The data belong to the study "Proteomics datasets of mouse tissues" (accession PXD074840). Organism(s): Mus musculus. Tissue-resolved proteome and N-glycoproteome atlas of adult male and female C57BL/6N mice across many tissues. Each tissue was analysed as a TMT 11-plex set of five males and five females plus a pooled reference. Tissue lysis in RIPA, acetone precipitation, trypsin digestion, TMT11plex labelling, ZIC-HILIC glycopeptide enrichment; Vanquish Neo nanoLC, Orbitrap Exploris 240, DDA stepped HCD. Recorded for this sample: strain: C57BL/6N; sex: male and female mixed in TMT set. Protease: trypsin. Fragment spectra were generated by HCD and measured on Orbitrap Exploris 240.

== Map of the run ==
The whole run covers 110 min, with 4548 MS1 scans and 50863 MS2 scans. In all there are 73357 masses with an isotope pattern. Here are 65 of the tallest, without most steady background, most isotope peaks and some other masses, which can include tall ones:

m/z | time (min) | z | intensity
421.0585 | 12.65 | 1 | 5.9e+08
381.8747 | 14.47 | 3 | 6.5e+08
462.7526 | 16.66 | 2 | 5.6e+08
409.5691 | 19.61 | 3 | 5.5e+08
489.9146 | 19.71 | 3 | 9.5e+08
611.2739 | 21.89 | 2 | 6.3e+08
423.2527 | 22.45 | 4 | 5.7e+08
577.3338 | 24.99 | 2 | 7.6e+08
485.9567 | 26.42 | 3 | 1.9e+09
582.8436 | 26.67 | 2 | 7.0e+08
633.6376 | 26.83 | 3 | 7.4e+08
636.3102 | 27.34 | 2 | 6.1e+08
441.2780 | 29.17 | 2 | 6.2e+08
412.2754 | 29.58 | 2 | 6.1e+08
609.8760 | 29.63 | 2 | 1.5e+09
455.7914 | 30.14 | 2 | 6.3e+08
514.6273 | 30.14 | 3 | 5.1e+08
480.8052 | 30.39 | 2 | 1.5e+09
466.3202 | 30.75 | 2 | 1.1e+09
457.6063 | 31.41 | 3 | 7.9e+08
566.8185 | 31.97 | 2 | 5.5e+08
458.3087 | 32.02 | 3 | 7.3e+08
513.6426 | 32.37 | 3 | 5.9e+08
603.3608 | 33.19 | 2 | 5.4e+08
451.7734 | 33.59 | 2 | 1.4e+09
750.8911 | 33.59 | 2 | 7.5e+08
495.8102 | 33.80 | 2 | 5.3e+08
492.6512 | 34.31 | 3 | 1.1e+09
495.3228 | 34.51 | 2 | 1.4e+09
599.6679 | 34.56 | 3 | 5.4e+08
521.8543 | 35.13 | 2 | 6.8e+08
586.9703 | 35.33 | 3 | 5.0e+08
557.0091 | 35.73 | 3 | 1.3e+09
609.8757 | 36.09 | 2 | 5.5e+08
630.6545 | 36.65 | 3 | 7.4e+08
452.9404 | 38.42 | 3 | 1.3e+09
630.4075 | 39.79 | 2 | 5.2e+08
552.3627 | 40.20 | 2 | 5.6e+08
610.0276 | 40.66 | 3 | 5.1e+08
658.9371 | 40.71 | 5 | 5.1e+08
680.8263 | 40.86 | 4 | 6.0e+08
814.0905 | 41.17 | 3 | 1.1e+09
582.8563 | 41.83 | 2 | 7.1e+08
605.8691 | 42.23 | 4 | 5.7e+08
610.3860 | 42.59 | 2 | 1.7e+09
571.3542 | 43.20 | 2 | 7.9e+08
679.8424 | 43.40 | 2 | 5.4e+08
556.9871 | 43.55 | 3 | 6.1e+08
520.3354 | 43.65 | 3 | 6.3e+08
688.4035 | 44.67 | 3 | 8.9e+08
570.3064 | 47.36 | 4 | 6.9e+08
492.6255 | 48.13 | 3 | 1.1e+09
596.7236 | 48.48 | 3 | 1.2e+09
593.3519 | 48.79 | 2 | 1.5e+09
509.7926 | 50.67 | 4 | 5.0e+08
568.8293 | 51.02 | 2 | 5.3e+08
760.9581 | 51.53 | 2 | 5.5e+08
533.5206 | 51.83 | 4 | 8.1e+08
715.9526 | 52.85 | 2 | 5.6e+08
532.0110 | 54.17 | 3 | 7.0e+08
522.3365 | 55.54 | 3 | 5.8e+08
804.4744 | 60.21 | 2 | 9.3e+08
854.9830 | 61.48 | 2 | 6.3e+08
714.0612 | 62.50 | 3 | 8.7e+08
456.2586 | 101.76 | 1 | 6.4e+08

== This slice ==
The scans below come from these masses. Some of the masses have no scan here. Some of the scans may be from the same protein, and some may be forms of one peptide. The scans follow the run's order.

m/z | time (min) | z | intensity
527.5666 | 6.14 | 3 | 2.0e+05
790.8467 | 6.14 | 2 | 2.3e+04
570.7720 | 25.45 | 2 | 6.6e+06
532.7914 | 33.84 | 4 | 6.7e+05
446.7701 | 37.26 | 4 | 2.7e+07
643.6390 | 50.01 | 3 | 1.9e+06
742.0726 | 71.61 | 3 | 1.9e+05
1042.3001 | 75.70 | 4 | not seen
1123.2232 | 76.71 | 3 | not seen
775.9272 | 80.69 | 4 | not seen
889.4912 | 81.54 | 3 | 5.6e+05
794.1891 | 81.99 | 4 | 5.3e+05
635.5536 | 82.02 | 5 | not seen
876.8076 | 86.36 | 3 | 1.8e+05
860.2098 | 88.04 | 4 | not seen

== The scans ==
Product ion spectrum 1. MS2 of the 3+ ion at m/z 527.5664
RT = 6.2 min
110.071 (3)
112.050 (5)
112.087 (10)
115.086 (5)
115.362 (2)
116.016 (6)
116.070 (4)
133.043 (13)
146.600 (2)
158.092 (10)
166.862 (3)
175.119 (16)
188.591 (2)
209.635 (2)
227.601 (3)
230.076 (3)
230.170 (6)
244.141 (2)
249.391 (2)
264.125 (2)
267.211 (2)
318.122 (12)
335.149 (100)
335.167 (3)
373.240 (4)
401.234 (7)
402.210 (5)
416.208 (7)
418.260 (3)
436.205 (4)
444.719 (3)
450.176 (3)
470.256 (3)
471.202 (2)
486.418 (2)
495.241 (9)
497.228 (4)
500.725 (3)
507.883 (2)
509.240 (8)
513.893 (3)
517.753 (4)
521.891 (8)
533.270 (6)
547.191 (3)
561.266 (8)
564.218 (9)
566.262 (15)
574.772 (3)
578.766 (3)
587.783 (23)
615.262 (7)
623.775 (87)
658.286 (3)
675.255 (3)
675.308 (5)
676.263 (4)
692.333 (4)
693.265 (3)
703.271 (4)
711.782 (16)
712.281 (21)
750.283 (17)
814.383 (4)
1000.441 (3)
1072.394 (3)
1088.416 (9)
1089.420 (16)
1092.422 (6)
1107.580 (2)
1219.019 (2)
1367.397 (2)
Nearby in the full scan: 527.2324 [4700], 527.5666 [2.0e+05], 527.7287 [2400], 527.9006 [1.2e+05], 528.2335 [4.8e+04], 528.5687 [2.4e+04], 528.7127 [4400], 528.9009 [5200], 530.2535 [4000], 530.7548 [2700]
What each peak is:
175.119	y1
335.149	y2
450.176	y3
564.218	y4
693.265	y5
750.283	y6
401.234	b2
561.266	b3
675.308	b4
416.208	b5 2+
444.719	b6 2+
509.240	b7 2+
566.262	b8 2+
623.775	b9 2+
158.092	y1-NH3
318.122	y2-NH3
547.191	y4-NH3
675.255	y5-H2O
658.286	b4-NH3
814.383	b5-NH3
436.205	b6-NH3 2+
1000.441	b7-NH3
500.725	b7-NH3 2+
615.262	b9-NH3 2+
373.240	a2
533.270	a3
521.891	precursor-NH3 3+
230.076	int(ND)
112.087	immonium R-NH3
133.043	immonium C(cam)
230.170	tag ion
Top hit: [+229.1629]-GNC[+57.0215]NRGENDC[+57.0215]R
Confidence in the match: very high, 99%

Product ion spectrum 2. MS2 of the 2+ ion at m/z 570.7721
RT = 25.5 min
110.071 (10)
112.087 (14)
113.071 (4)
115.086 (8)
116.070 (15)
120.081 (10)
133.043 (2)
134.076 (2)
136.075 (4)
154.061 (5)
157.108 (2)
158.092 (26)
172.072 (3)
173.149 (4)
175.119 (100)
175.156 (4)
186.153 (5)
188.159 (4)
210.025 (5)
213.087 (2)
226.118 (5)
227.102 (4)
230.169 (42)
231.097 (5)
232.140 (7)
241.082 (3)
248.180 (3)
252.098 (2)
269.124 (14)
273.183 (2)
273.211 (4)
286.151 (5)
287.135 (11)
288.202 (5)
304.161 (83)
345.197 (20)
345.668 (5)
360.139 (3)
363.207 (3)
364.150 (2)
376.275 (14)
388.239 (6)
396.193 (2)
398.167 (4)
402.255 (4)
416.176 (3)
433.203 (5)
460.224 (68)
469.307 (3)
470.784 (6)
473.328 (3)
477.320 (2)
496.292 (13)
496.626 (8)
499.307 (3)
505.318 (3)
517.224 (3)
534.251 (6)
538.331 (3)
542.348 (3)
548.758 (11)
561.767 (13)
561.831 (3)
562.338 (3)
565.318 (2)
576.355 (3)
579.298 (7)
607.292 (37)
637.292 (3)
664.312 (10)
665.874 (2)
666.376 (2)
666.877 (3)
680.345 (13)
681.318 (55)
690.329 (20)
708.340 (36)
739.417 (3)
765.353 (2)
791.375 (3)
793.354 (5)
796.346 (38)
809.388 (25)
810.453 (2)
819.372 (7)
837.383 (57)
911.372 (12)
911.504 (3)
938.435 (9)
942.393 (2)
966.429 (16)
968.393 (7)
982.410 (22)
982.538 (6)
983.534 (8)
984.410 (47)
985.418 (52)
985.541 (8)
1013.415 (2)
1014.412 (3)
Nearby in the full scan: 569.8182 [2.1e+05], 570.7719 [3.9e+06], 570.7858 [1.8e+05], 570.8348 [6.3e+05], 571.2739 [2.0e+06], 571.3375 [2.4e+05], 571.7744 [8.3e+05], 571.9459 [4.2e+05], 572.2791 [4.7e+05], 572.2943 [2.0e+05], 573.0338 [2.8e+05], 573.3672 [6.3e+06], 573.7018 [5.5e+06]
What each peak is:
175.119	y1
304.161	y2
433.203	y3
534.251	y4
681.318	y5
796.346	y6
345.197	b1
460.224	b2
607.292	b3
708.340	b4
837.383	b5
966.429	b6
157.108	y1-H2O
158.092	y1-NH3
286.151	y2-H2O
287.135	y2-NH3
416.176	y3-NH3
517.224	y4-NH3
690.329	b4-H2O
819.372	b5-H2O
579.298	a3
680.345	a4
809.388	a5
938.435	a6
561.767	precursor-H2O 2+
213.087	int(TE-H2O)
231.097	int(TE)
360.139	int(TEE)
364.150	int(DFT)
112.087	immonium R-NH3
120.081	immonium F
230.169	tag ion
Top hit: [+229.1629]-DDFTEER
Confidence in the match: very high, 99%

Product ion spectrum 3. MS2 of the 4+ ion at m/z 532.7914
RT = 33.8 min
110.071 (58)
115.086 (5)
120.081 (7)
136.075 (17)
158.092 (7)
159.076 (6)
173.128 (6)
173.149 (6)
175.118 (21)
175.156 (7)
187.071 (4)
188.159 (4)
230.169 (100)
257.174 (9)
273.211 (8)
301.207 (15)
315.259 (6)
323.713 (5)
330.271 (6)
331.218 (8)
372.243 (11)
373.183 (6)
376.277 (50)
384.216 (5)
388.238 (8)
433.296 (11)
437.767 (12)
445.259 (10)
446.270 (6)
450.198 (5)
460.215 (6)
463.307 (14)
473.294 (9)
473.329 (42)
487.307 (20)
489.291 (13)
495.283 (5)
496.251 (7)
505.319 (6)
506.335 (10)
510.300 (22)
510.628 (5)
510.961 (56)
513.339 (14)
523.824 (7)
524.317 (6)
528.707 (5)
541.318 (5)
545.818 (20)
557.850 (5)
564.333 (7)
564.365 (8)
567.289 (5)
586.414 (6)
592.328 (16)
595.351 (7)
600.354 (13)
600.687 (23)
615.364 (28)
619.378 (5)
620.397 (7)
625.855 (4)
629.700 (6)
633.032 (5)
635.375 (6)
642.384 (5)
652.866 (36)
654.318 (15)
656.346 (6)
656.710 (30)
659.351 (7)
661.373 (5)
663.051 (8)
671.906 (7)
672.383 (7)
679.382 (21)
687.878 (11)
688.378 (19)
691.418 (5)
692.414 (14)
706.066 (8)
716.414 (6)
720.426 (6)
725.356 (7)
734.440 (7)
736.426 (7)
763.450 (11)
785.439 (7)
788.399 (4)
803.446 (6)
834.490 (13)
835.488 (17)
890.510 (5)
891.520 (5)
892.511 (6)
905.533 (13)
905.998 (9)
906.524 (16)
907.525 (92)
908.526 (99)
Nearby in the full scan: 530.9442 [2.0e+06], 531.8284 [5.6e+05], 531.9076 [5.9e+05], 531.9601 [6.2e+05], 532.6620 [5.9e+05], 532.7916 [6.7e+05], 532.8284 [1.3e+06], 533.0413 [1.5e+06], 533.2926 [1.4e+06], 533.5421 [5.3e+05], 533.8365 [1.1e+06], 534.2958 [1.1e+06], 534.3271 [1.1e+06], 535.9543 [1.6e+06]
What each peak is:
175.118	y1
496.251	y4
567.289	y5
654.318	y6
725.356	y7
446.270	b6 2+
510.300	b7 2+
545.818	b8 2+
595.351	b9 2+
652.866	b10 2+
158.092	y1-NH3
110.071	immonium H
120.081	immonium F
230.169	tag ion
Top hit: [+229.1629]-RPLHSAQAVDVASASSFR
Confidence in the match: very high, 99%

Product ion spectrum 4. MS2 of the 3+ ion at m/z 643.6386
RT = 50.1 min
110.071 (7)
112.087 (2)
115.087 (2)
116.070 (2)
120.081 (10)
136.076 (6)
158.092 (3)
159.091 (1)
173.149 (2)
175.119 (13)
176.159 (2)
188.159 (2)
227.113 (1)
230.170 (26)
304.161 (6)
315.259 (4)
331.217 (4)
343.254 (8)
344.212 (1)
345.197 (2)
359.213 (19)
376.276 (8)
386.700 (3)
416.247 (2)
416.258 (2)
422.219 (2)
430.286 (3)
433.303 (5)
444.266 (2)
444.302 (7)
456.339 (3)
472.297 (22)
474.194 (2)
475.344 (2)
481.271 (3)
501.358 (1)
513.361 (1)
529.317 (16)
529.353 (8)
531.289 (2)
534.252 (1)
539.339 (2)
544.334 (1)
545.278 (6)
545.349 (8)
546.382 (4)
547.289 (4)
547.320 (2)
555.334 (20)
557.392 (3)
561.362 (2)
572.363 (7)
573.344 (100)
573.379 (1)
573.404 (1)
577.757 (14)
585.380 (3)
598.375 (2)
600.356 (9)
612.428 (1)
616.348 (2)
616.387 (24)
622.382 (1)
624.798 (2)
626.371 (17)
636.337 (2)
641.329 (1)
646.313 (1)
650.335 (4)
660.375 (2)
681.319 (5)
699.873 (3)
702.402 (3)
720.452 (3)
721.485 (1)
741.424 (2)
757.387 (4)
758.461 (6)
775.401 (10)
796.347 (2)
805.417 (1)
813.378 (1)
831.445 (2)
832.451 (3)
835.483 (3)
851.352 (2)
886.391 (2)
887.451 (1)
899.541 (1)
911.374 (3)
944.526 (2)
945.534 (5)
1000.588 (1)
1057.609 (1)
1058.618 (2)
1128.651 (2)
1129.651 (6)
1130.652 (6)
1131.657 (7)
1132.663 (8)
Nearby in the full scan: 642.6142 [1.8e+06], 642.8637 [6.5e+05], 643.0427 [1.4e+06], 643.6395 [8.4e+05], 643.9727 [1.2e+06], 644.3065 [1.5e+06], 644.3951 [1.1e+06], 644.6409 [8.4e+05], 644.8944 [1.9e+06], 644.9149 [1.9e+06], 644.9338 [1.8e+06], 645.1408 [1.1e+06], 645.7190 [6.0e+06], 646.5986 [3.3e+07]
Compared with scan 2, this peptide measures about 788.36 Da heavier. Recurring here: that scan's y1, y2, y4, y5 and y6.
What each peak is:
175.119	y1
304.161	y2
534.252	y4
681.319	y5
796.347	y6
911.374	y7
577.757	y9 2+
416.247	b1
547.289	b2
660.375	b3
775.401	b4
624.798	b8 2+
813.378	b11 2+
158.092	y1-NH3
757.387	b4-H2O
112.087	immonium R-NH3
120.081	immonium F
159.091	immonium W
230.170	tag ion
Top hit: [+229.1629]-WMIDSRDDFTEER
Confidence in the match: high, 90%

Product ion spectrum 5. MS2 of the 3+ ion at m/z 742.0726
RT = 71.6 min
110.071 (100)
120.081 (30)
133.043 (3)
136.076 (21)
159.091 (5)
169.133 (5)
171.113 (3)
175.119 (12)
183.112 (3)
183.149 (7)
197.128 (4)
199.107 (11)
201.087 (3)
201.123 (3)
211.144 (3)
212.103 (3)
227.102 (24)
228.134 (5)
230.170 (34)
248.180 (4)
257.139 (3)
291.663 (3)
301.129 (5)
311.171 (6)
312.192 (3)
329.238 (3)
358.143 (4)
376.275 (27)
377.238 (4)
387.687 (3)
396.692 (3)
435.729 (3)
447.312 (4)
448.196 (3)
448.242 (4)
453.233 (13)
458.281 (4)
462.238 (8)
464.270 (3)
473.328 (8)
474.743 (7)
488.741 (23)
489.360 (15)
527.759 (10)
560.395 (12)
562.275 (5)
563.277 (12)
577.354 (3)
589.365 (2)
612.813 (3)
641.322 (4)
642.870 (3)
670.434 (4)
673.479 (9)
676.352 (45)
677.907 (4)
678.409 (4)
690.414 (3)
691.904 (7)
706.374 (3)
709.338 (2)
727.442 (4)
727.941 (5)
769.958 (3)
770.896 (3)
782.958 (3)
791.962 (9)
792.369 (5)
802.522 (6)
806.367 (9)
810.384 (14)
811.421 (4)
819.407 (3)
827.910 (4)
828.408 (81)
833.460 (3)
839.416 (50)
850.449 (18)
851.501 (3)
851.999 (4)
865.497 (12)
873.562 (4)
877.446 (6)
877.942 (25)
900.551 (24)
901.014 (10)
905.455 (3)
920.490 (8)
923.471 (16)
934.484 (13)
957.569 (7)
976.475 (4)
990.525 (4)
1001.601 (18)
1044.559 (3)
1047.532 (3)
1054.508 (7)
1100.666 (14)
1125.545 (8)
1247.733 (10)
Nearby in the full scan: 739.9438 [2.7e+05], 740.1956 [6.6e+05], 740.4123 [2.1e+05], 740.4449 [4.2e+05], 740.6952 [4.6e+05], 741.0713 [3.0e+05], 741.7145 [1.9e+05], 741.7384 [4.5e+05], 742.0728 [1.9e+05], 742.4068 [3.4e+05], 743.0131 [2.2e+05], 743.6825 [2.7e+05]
What each peak is:
175.119	y1
589.365	y5
690.414	y6
900.551	y8
1001.601	y9
1100.666	y10
1247.733	y11
448.242	b2
676.352	b4
839.416	b5
976.475	b6
488.741	b6 2+
562.275	b7 2+
811.421	a5
312.192	int(TPL)
448.196	int(YHF)
110.071	immonium H
120.081	immonium F
136.076	immonium Y
230.170	tag ion
Top hit: [+229.1629]-MSLDYHFVTPLTSLTIR via the M+1 peak
Confidence in the match: very high, 99%

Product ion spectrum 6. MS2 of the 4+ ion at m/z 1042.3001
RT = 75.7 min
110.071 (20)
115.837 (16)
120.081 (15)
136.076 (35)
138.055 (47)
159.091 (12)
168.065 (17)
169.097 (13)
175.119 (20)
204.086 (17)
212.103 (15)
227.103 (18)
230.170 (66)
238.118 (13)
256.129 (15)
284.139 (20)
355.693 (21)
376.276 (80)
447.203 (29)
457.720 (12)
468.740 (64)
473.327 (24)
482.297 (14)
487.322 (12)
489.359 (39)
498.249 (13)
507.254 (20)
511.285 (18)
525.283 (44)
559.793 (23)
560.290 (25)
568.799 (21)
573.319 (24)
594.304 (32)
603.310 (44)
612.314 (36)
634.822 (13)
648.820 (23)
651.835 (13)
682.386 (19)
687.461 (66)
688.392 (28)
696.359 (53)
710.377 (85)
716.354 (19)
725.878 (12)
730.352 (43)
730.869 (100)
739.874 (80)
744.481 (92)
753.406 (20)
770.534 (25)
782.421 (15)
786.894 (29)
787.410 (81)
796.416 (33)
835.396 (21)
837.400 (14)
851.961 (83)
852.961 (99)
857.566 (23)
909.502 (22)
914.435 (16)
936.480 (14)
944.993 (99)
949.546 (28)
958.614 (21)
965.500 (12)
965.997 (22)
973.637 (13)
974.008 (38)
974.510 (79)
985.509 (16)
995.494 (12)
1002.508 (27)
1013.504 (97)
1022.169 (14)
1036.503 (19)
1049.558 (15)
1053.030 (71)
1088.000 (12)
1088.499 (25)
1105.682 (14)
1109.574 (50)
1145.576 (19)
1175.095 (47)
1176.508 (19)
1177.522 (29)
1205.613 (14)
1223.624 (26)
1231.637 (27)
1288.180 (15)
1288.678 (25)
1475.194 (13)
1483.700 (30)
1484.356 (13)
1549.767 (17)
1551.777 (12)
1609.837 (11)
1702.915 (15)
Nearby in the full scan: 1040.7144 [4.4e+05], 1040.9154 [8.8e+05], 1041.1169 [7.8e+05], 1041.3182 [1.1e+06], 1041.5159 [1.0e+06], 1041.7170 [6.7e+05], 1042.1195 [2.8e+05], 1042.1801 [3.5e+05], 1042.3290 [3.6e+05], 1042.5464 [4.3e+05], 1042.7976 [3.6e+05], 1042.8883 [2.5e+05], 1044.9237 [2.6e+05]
What each peak is:
376.276	y1
489.359	y2
973.637	y6
487.322	y6 2+
688.392	y10 2+
1702.915	y13
851.961	y13 2+
944.993	y15 2+
1002.508	y16 2+
1053.030	y17 2+
1109.574	y18 2+
1175.095	y19 2+
1231.637	y20 2+
1288.180	y21 2+
573.319	b4
710.377	b5
355.693	b5 2+
936.480	b7
468.740	b7 2+
1049.558	b8
525.283	b8 2+
568.799	b9 2+
1223.624	b10
612.314	b10 2+
696.359	b12 2+
739.874	b13 2+
796.416	b14 2+
852.961	b15 2+
909.502	b16 2+
559.793	b9-H2O 2+
560.290	b9-NH3 2+
1205.613	b10-H2O
603.310	b10-H2O 2+
651.835	b11-H2O 2+
730.869	b13-H2O 2+
787.410	b14-H2O 2+
682.386	a5
169.097	int(PA)
227.103	int(PE)
238.118	int(SPA-H2O)
256.129	int(SPA)
482.297	int(PASIL)
110.071	immonium H
230.170	tag ion
1288.678	y21 2+ isotope
Top hit: [+229.1629]-AQGSHPELSSPASILIMLTDGEPTEGETDRSQILK[+229.1629]
Confidence in the match: very high, 99%

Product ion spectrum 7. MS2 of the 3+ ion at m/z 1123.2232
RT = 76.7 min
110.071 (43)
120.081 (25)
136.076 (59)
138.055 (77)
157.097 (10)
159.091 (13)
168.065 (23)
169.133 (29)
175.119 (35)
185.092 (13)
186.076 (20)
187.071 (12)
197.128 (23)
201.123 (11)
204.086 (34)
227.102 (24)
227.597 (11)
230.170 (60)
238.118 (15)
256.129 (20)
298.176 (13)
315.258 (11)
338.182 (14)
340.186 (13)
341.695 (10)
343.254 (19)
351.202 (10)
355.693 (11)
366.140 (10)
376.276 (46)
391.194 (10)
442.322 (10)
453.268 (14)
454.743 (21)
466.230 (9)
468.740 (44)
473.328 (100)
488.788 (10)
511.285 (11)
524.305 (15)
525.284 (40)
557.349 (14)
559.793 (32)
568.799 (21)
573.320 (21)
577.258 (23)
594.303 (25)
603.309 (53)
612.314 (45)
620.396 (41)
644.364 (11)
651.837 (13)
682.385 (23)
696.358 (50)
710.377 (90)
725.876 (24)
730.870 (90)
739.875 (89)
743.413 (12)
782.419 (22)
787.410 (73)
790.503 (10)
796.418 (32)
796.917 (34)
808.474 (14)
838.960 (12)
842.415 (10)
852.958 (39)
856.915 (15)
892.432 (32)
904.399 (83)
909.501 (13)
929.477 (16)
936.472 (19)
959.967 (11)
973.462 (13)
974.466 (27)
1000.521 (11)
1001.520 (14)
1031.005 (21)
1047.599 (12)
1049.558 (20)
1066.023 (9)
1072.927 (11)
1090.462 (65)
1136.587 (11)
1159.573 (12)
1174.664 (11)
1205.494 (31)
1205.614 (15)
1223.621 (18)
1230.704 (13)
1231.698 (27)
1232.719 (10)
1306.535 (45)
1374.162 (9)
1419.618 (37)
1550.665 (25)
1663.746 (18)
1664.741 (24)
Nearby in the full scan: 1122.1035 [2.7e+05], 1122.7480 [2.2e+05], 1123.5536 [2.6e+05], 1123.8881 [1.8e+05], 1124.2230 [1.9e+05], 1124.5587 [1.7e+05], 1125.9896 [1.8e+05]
Relative to scan 6, this peptide measures about 798.52 Da lighter. Recurring here: that scan's b9 2+, b10, b10 2+, b12 2+, b13 2+, b14 2+, b15 2+ and b16 2+. Moved by the same mass: scan 6's y6 to 175.119 (y1 here), y13 to 904.399 (y8 here).
What each peak is:
175.119	y1
391.194	y3
577.258	y5
904.399	y8
1090.462	y10
1205.494	y11
1306.535	y12
1419.618	y13
1550.665	y14
1663.746	y15
573.320	b4
710.377	b5
355.693	b5 2+
936.472	b7
468.740	b7 2+
1049.558	b8
525.284	b8 2+
1136.587	b9
568.799	b9 2+
1223.621	b10
612.314	b10 2+
696.358	b12 2+
739.875	b13 2+
796.418	b14 2+
852.958	b15 2+
909.501	b16 2+
559.793	b9-H2O 2+
1205.614	b10-H2O
603.309	b10-H2O 2+
651.837	b11-H2O 2+
730.870	b13-H2O 2+
787.410	b14-H2O 2+
682.385	a5
157.097	int(SP-CO)
185.092	int(SP)
187.071	int(GE)
201.123	int(LS)
227.102	int(PE)
238.118	int(SPA-H2O)
256.129	int(SPA)
340.186	int(PEL)
110.071	immonium H
230.170	tag ion
796.917	b14 2+ isotope
1664.741	y15 isotope
Top hit: [+229.1629]-AQGSHPELSSPASILIMLTDGEPTEGETDR
Confidence in the match: very high, 99%

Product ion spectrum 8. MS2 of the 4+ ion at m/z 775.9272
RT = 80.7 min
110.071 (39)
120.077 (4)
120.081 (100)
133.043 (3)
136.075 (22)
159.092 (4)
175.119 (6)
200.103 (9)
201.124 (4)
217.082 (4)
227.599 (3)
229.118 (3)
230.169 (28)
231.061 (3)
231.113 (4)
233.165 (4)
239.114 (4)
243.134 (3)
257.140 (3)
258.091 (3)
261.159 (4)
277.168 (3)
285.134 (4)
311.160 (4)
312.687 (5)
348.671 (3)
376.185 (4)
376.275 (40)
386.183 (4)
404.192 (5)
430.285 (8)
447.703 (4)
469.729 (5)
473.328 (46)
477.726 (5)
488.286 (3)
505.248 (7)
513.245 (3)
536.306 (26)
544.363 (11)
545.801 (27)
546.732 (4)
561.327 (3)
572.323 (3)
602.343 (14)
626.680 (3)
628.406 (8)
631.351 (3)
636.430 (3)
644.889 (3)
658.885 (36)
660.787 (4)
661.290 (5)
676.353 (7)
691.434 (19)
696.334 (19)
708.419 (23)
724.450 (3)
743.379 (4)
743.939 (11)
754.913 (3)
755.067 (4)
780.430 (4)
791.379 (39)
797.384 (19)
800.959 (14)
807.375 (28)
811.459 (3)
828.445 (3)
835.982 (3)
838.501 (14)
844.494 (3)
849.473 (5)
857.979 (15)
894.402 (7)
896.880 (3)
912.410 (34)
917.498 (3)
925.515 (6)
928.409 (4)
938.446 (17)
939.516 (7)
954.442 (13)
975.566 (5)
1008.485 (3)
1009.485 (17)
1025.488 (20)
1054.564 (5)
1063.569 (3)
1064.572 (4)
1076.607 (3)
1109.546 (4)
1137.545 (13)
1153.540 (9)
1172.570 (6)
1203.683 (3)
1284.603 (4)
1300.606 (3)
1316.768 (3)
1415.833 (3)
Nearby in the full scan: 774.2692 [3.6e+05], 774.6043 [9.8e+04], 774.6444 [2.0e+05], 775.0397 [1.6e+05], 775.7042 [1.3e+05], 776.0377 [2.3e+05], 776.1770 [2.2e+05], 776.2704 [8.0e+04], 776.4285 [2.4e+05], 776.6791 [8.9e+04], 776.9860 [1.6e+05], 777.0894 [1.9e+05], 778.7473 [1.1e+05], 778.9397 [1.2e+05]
What each peak is:
376.275	y1
473.328	y2
544.363	y3
691.434	y4
838.501	y5
1076.607	y7
975.566	b4
488.286	b4 2+
545.801	b5 2+
1203.683	b6
602.343	b6 2+
1316.768	b7
658.885	b7 2+
1415.833	b8
708.419	b8 2+
743.939	b9 2+
800.959	b10 2+
857.979	b11 2+
939.516	b12 2+
1063.569	b14 2+
755.067	b15 3+
849.473	b11-NH3 2+
1054.564	b14-H2O 2+
201.124	int(DL-CO)
229.118	int(DL)
239.114	int(TH)
257.140	int(HF-CO)
285.134	int(HF)
386.183	int(FTH)
110.071	immonium H
120.081	immonium F
133.043	immonium C(cam)
136.075	immonium Y
230.169	tag ion
Top hit: [+229.1629]-DK[+229.1629]LC[+57.0215]DLLVANNYFTHFFAPK[+229.1629]
Confidence in the match: very high, 99%
Probable second peptide in the scan: [+229.1629]-TVM[+15.9949]DDFAQFLDTC[+57.0215]C[+57.0215]K[+229.1629] [z=3] - b2 430.285, y2 536.306, y3 696.334, y4 797.384, b5 807.375, y5 912.410, b6 954.442, y6 1025.488, b8 1153.540, y7 1172.570, b9 1300.606

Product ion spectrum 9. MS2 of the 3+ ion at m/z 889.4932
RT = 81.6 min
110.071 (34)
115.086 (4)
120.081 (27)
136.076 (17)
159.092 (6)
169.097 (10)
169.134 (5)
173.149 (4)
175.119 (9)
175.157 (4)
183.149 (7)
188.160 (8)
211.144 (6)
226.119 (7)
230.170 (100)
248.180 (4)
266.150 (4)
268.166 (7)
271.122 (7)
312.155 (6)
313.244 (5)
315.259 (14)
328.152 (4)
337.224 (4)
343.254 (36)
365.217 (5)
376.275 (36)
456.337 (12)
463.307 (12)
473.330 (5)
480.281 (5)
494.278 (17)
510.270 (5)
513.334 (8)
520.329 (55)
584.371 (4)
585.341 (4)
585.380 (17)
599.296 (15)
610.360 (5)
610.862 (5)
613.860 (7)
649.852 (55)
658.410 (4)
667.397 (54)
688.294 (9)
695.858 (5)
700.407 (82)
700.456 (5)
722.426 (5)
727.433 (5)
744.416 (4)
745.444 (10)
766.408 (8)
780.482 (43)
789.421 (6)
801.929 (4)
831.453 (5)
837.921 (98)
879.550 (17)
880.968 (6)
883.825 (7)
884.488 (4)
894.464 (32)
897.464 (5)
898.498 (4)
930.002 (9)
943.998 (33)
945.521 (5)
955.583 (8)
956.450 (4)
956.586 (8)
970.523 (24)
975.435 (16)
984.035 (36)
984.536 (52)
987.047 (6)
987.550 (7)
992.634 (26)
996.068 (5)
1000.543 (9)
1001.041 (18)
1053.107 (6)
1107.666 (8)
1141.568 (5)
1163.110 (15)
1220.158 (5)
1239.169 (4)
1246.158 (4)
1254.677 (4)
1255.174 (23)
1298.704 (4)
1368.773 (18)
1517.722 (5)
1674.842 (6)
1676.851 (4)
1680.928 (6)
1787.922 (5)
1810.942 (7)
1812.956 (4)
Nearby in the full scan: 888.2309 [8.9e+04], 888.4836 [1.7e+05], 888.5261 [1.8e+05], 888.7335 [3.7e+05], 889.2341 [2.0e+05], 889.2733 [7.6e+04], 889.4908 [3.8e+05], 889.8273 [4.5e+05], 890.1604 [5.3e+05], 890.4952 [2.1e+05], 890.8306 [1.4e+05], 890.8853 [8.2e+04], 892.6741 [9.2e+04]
What each peak is:
376.275	y1
463.307	y2
520.329	y3
667.397	y4
780.482	y5
879.550	y6
992.634	y7
1107.666	y8
1368.773	y10
984.035	y15 2+
343.254	b1
456.337	b2
585.380	b3
700.407	b4
831.453	b5
987.550	b6
494.278	b6 2+
1298.704	b9
649.852	b9 2+
1674.842	b12
837.921	b12 2+
1787.922	b13
894.464	b13 2+
943.998	b14 2+
1000.543	b15 2+
970.523	b6-NH3
315.259	a1
883.825	precursor-NH3 3+
312.155	int(PVD)
688.294	int(PVDNFD)
120.081	immonium F
230.170	tag ion
984.536	y15 2+ isotope
1001.041	b15 2+ isotope
Top hit: [+229.1629]-ILEDMRPVDNFDLVLFGSK[+229.1629]
Confidence in the match: very high, 99%

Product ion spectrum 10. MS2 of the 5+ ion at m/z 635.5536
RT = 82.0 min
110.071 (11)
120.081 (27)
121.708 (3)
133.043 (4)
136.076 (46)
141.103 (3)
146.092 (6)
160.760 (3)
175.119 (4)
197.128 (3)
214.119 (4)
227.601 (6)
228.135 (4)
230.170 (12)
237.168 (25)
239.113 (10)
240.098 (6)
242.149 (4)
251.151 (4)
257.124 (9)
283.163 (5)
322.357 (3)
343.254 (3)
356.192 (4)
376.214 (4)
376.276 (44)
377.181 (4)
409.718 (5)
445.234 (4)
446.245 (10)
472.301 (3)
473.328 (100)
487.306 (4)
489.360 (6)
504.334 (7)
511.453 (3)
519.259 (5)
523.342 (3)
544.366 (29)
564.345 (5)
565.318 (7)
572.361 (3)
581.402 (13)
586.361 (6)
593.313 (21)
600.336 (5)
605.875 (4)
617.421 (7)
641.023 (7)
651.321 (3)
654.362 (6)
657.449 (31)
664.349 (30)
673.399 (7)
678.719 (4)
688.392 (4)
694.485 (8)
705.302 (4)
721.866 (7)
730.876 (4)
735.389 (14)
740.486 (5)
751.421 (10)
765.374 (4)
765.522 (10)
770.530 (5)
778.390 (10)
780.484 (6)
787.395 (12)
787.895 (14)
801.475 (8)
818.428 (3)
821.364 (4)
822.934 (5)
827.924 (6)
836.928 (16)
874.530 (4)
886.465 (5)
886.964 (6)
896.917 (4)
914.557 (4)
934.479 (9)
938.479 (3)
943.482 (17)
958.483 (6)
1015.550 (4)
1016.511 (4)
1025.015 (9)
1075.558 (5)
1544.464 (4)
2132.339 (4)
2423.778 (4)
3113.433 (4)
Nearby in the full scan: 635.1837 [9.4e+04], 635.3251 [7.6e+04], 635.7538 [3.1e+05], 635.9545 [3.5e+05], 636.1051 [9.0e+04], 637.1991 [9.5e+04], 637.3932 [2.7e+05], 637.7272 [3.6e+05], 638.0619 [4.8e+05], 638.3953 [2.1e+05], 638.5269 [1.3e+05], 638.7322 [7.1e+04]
What each peak is:
376.276	y1
473.328	y2
237.168	y2 2+
544.366	y3
657.449	y4
770.530	y5
446.245	b2
593.313	b3
664.349	b4
735.389	b5
787.395	b13 2+
836.928	b14 2+
886.465	b15 2+
943.482	b16 2+
1025.015	b17 2+
818.428	b6-H2O
778.390	b13-H2O 2+
827.924	b14-H2O 2+
934.479	b16-H2O 2+
1016.511	b17-NH3 2+
565.318	a3
214.119	int(NV)
228.135	int(VQ)
242.149	int(QL)
251.151	int(LH)
257.124	int(QQ)
356.192	int(VQQ)
377.181	int(VNY)
519.259	int(YVQQ)
110.071	immonium H
120.081	immonium F
136.076	immonium Y
230.170	tag ion
787.895	b13 2+ isotope
886.964	b15 2+ isotope
Top hit: [+229.1629]-DTFAATASQLHSNVVNYVQQILAPK[+229.1629]
Confidence in the match: very high, 99%

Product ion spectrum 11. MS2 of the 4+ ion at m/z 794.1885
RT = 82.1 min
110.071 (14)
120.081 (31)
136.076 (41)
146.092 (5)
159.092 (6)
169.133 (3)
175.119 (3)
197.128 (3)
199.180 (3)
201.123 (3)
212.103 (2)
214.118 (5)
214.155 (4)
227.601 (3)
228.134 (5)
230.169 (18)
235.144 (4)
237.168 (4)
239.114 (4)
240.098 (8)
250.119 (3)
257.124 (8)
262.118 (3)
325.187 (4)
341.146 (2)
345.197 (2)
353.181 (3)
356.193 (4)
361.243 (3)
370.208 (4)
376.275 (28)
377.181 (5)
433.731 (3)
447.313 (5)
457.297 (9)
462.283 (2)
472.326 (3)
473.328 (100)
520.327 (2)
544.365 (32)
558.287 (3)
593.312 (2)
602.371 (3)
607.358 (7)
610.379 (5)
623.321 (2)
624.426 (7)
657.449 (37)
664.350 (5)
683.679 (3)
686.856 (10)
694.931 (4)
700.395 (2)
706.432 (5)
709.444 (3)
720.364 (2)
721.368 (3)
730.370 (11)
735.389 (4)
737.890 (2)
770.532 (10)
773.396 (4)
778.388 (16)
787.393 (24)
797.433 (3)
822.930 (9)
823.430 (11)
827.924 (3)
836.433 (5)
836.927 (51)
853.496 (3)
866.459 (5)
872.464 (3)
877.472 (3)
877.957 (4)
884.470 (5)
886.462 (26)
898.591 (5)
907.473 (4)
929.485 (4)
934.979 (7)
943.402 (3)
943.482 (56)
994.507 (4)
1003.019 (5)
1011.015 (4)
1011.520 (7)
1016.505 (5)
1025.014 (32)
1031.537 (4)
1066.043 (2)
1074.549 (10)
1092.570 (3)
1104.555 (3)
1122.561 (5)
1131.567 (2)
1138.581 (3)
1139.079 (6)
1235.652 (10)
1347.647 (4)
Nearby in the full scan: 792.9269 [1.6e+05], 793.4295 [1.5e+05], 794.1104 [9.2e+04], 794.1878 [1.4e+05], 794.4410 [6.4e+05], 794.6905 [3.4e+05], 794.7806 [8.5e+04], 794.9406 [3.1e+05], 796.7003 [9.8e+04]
The same neutral mass as scan 10, in a different charge state and at about the same time. Shared peaks include that scan's b16 2+, b17 2+, y1, y2, y2 2+, y3, y4 and y5.
What each peak is:
376.275	y1
473.328	y2
237.168	y2 2+
544.365	y3
657.449	y4
770.532	y5
898.591	y6
345.197	b1
593.312	b3
664.350	b4
735.389	b5
836.433	b6
907.473	b7
994.507	b8
1122.561	b9
1235.652	b10
686.856	b11 2+
730.370	b12 2+
787.393	b13 2+
836.927	b14 2+
886.462	b15 2+
943.482	b16 2+
1025.014	b17 2+
1074.549	b18 2+
1138.581	b19 2+
1104.555	b9-H2O
721.368	b12-H2O 2+
778.388	b13-H2O 2+
827.924	b14-H2O 2+
1016.505	b17-NH3 2+
1066.043	b18-NH3 2+
214.118	int(NV)
228.134	int(VQ)
257.124	int(QQ)
356.193	int(VQQ)
370.208	int(QQI)
377.181	int(VNY)
110.071	immonium H
120.081	immonium F
136.076	immonium Y
230.169	tag ion
1139.079	b19 2+ isotope
Top hit: [+229.1629]-DTFAATASQLHSNVVNYVQQILAPK[+229.1629]
Confidence in the match: very high, 99%

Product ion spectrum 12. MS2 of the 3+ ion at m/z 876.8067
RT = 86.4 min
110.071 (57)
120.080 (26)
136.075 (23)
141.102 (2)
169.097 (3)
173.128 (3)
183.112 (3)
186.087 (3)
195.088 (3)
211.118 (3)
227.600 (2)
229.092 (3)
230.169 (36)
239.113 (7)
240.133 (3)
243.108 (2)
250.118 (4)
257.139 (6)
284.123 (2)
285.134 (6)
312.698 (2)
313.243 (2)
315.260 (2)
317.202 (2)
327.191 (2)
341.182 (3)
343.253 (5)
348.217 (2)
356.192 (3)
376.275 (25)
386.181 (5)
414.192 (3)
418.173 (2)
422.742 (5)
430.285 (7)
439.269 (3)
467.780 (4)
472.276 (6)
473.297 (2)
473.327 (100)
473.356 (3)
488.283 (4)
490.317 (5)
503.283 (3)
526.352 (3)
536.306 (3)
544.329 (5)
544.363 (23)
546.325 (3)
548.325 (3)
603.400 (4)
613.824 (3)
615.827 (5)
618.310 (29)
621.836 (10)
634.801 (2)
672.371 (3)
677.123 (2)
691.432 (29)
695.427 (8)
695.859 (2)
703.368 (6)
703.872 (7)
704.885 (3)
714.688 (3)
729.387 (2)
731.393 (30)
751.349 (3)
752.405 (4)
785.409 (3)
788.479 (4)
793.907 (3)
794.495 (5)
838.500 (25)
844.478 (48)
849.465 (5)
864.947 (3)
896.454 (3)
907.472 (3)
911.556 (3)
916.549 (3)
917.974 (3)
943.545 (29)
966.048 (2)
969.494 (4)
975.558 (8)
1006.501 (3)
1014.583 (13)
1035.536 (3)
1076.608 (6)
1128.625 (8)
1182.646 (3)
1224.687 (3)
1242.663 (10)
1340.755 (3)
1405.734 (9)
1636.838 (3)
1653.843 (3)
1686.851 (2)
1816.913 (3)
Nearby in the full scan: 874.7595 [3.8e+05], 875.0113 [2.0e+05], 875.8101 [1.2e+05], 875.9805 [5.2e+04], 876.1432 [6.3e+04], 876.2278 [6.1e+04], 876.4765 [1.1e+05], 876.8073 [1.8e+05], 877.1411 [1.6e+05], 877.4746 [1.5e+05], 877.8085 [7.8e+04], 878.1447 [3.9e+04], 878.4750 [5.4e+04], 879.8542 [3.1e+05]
Against scan 8, the neutral mass is about 472.28 Da lighter. Shared peaks include scan 8's y1, y2, y3, y4, y5 and y7. Shifted by that mass: scan 8's b4 to 503.283 (b2 here), b6 to 731.393 (b4 here), b7 to 844.478 (b5 here), b8 to 943.545 (b6 here).
What each peak is:
376.275	y1
473.327	y2
544.363	y3
691.432	y4
838.500	y5
975.558	y6
488.283	y6 2+
1076.608	y7
343.253	b1
503.283	b2
618.310	b3
731.393	b4
844.478	b5
943.545	b6
1014.583	b7
1128.625	b8
1242.663	b9
1405.734	b10
1653.843	b12
969.494	b14 2+
526.352	y3-H2O
315.260	a1
141.102	int(AP-CO)
169.097	int(AP)
186.087	int(AN)
211.118	int(TH-CO)
229.092	int(NN)
239.113	int(TH)
257.139	int(HF-CO)
285.134	int(HF)
386.181	int(FTH)
110.071	immonium H
120.080	immonium F
136.075	immonium Y
230.169	tag ion
Top hit: [+229.1629]-LC[+57.0215]DLLVANNYFTHFFAPK[+229.1629]
Confidence in the match: very high, 99%

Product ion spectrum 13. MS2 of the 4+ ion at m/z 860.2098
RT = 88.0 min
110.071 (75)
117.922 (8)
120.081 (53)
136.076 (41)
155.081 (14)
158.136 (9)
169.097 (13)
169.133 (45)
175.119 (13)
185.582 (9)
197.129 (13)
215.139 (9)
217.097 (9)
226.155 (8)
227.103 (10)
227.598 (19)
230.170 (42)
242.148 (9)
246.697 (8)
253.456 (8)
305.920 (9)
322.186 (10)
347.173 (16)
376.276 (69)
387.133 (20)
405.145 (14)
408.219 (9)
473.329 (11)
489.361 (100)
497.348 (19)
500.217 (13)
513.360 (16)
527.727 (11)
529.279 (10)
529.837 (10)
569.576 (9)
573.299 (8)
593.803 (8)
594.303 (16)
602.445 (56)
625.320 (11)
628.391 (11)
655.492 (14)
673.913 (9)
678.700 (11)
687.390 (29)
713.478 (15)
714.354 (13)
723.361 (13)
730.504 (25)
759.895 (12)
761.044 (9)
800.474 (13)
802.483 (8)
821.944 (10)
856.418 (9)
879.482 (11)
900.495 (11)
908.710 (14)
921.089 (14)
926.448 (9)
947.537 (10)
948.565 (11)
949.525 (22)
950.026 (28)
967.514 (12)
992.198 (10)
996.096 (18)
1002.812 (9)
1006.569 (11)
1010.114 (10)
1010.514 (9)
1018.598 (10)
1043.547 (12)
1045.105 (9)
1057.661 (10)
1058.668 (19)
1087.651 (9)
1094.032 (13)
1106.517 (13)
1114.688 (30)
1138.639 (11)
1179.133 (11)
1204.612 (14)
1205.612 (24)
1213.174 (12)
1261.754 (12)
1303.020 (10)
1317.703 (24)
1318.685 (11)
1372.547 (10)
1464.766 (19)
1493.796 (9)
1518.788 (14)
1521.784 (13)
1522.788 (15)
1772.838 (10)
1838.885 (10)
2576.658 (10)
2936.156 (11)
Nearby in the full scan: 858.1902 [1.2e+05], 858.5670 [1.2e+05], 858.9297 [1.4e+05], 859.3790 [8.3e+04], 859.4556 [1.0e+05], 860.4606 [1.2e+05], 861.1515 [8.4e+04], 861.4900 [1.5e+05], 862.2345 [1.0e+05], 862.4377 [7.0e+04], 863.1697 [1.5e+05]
What each peak is:
376.276	y1
489.361	y2
497.348	y4 2+
628.391	y6 2+
949.525	y12 2+
856.418	b5
1106.517	b7
714.354	b10 2+
1522.788	b11-H2O
322.186	int(LAH)
110.071	immonium H
120.081	immonium F
136.076	immonium Y
230.170	tag ion
950.026	y12 2+ isotope
Top hit: [+229.1629]-GYC[+57.0215]FVSYLAHLVGDQDQFDK[+229.1629]FLK[+229.1629]
Confidence in the match: high, 90%

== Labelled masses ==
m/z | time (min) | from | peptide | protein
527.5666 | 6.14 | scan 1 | [+229.1629]-GNC[+57.0215]NRGENDC[+57.0215]R | Mbnl1
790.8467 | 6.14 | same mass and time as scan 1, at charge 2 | [+229.1629]-GNC[+57.0215]NRGENDC[+57.0215]R | Mbnl1
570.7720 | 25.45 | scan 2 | [+229.1629]-DDFTEER | Sdhb
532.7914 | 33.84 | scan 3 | [+229.1629]-RPLHSAQAVDVASASSFR | Rnpep
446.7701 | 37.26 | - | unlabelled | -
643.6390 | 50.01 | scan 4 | [+229.1629]-WMIDSRDDFTEER | Sdhb
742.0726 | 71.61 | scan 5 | [+229.1629]-MSLDYHFVTPLTSLTIR via the M+1 peak | Itih1
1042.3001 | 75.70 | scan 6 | [+229.1629]-AQGSHPELSSPASILIMLTDGEPTEGETDRSQILK[+229.1629] | Itih1
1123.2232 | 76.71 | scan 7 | [+229.1629]-AQGSHPELSSPASILIMLTDGEPTEGETDR | Itih1
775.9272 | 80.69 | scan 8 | [+229.1629]-DK[+229.1629]LC[+57.0215]DLLVANNYFTHFFAPK[+229.1629] | Itih1
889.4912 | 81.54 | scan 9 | [+229.1629]-ILEDMRPVDNFDLVLFGSK[+229.1629] | Itih1
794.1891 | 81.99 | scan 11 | [+229.1629]-DTFAATASQLHSNVVNYVQQILAPK[+229.1629] | Rnpep
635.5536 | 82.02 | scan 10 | [+229.1629]-DTFAATASQLHSNVVNYVQQILAPK[+229.1629] | Rnpep
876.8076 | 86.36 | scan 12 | [+229.1629]-LC[+57.0215]DLLVANNYFTHFFAPK[+229.1629] | Itih1
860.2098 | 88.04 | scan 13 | [+229.1629]-GYC[+57.0215]FVSYLAHLVGDQDQFDK[+229.1629]FLK[+229.1629] | Rnpep

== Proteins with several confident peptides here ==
- Scans 2 and 4: 2 peptides of Succinate dehydrogenase [ubiquinone] iron-sulfur subunit, mitochondrial (Sdhb, Q9CQA3). These scans cover residues 220-232 of its 282 residues.
- Scans 3, 10, 11 and 13: 3 peptides of Aminopeptidase B (Rnpep, Q8VCT3). These scans cover residues 15-32, 417-439 and 624-648 of its 650 residues.
- Scans 5, 6, 7, 8, 9 and 12: 6 peptides of Inter-alpha-trypsin inhibitor heavy chain H1 (Itih1, Q61702). These scans cover residues 262-281, 315-333, 381-415 and 593-609 of its 907 residues.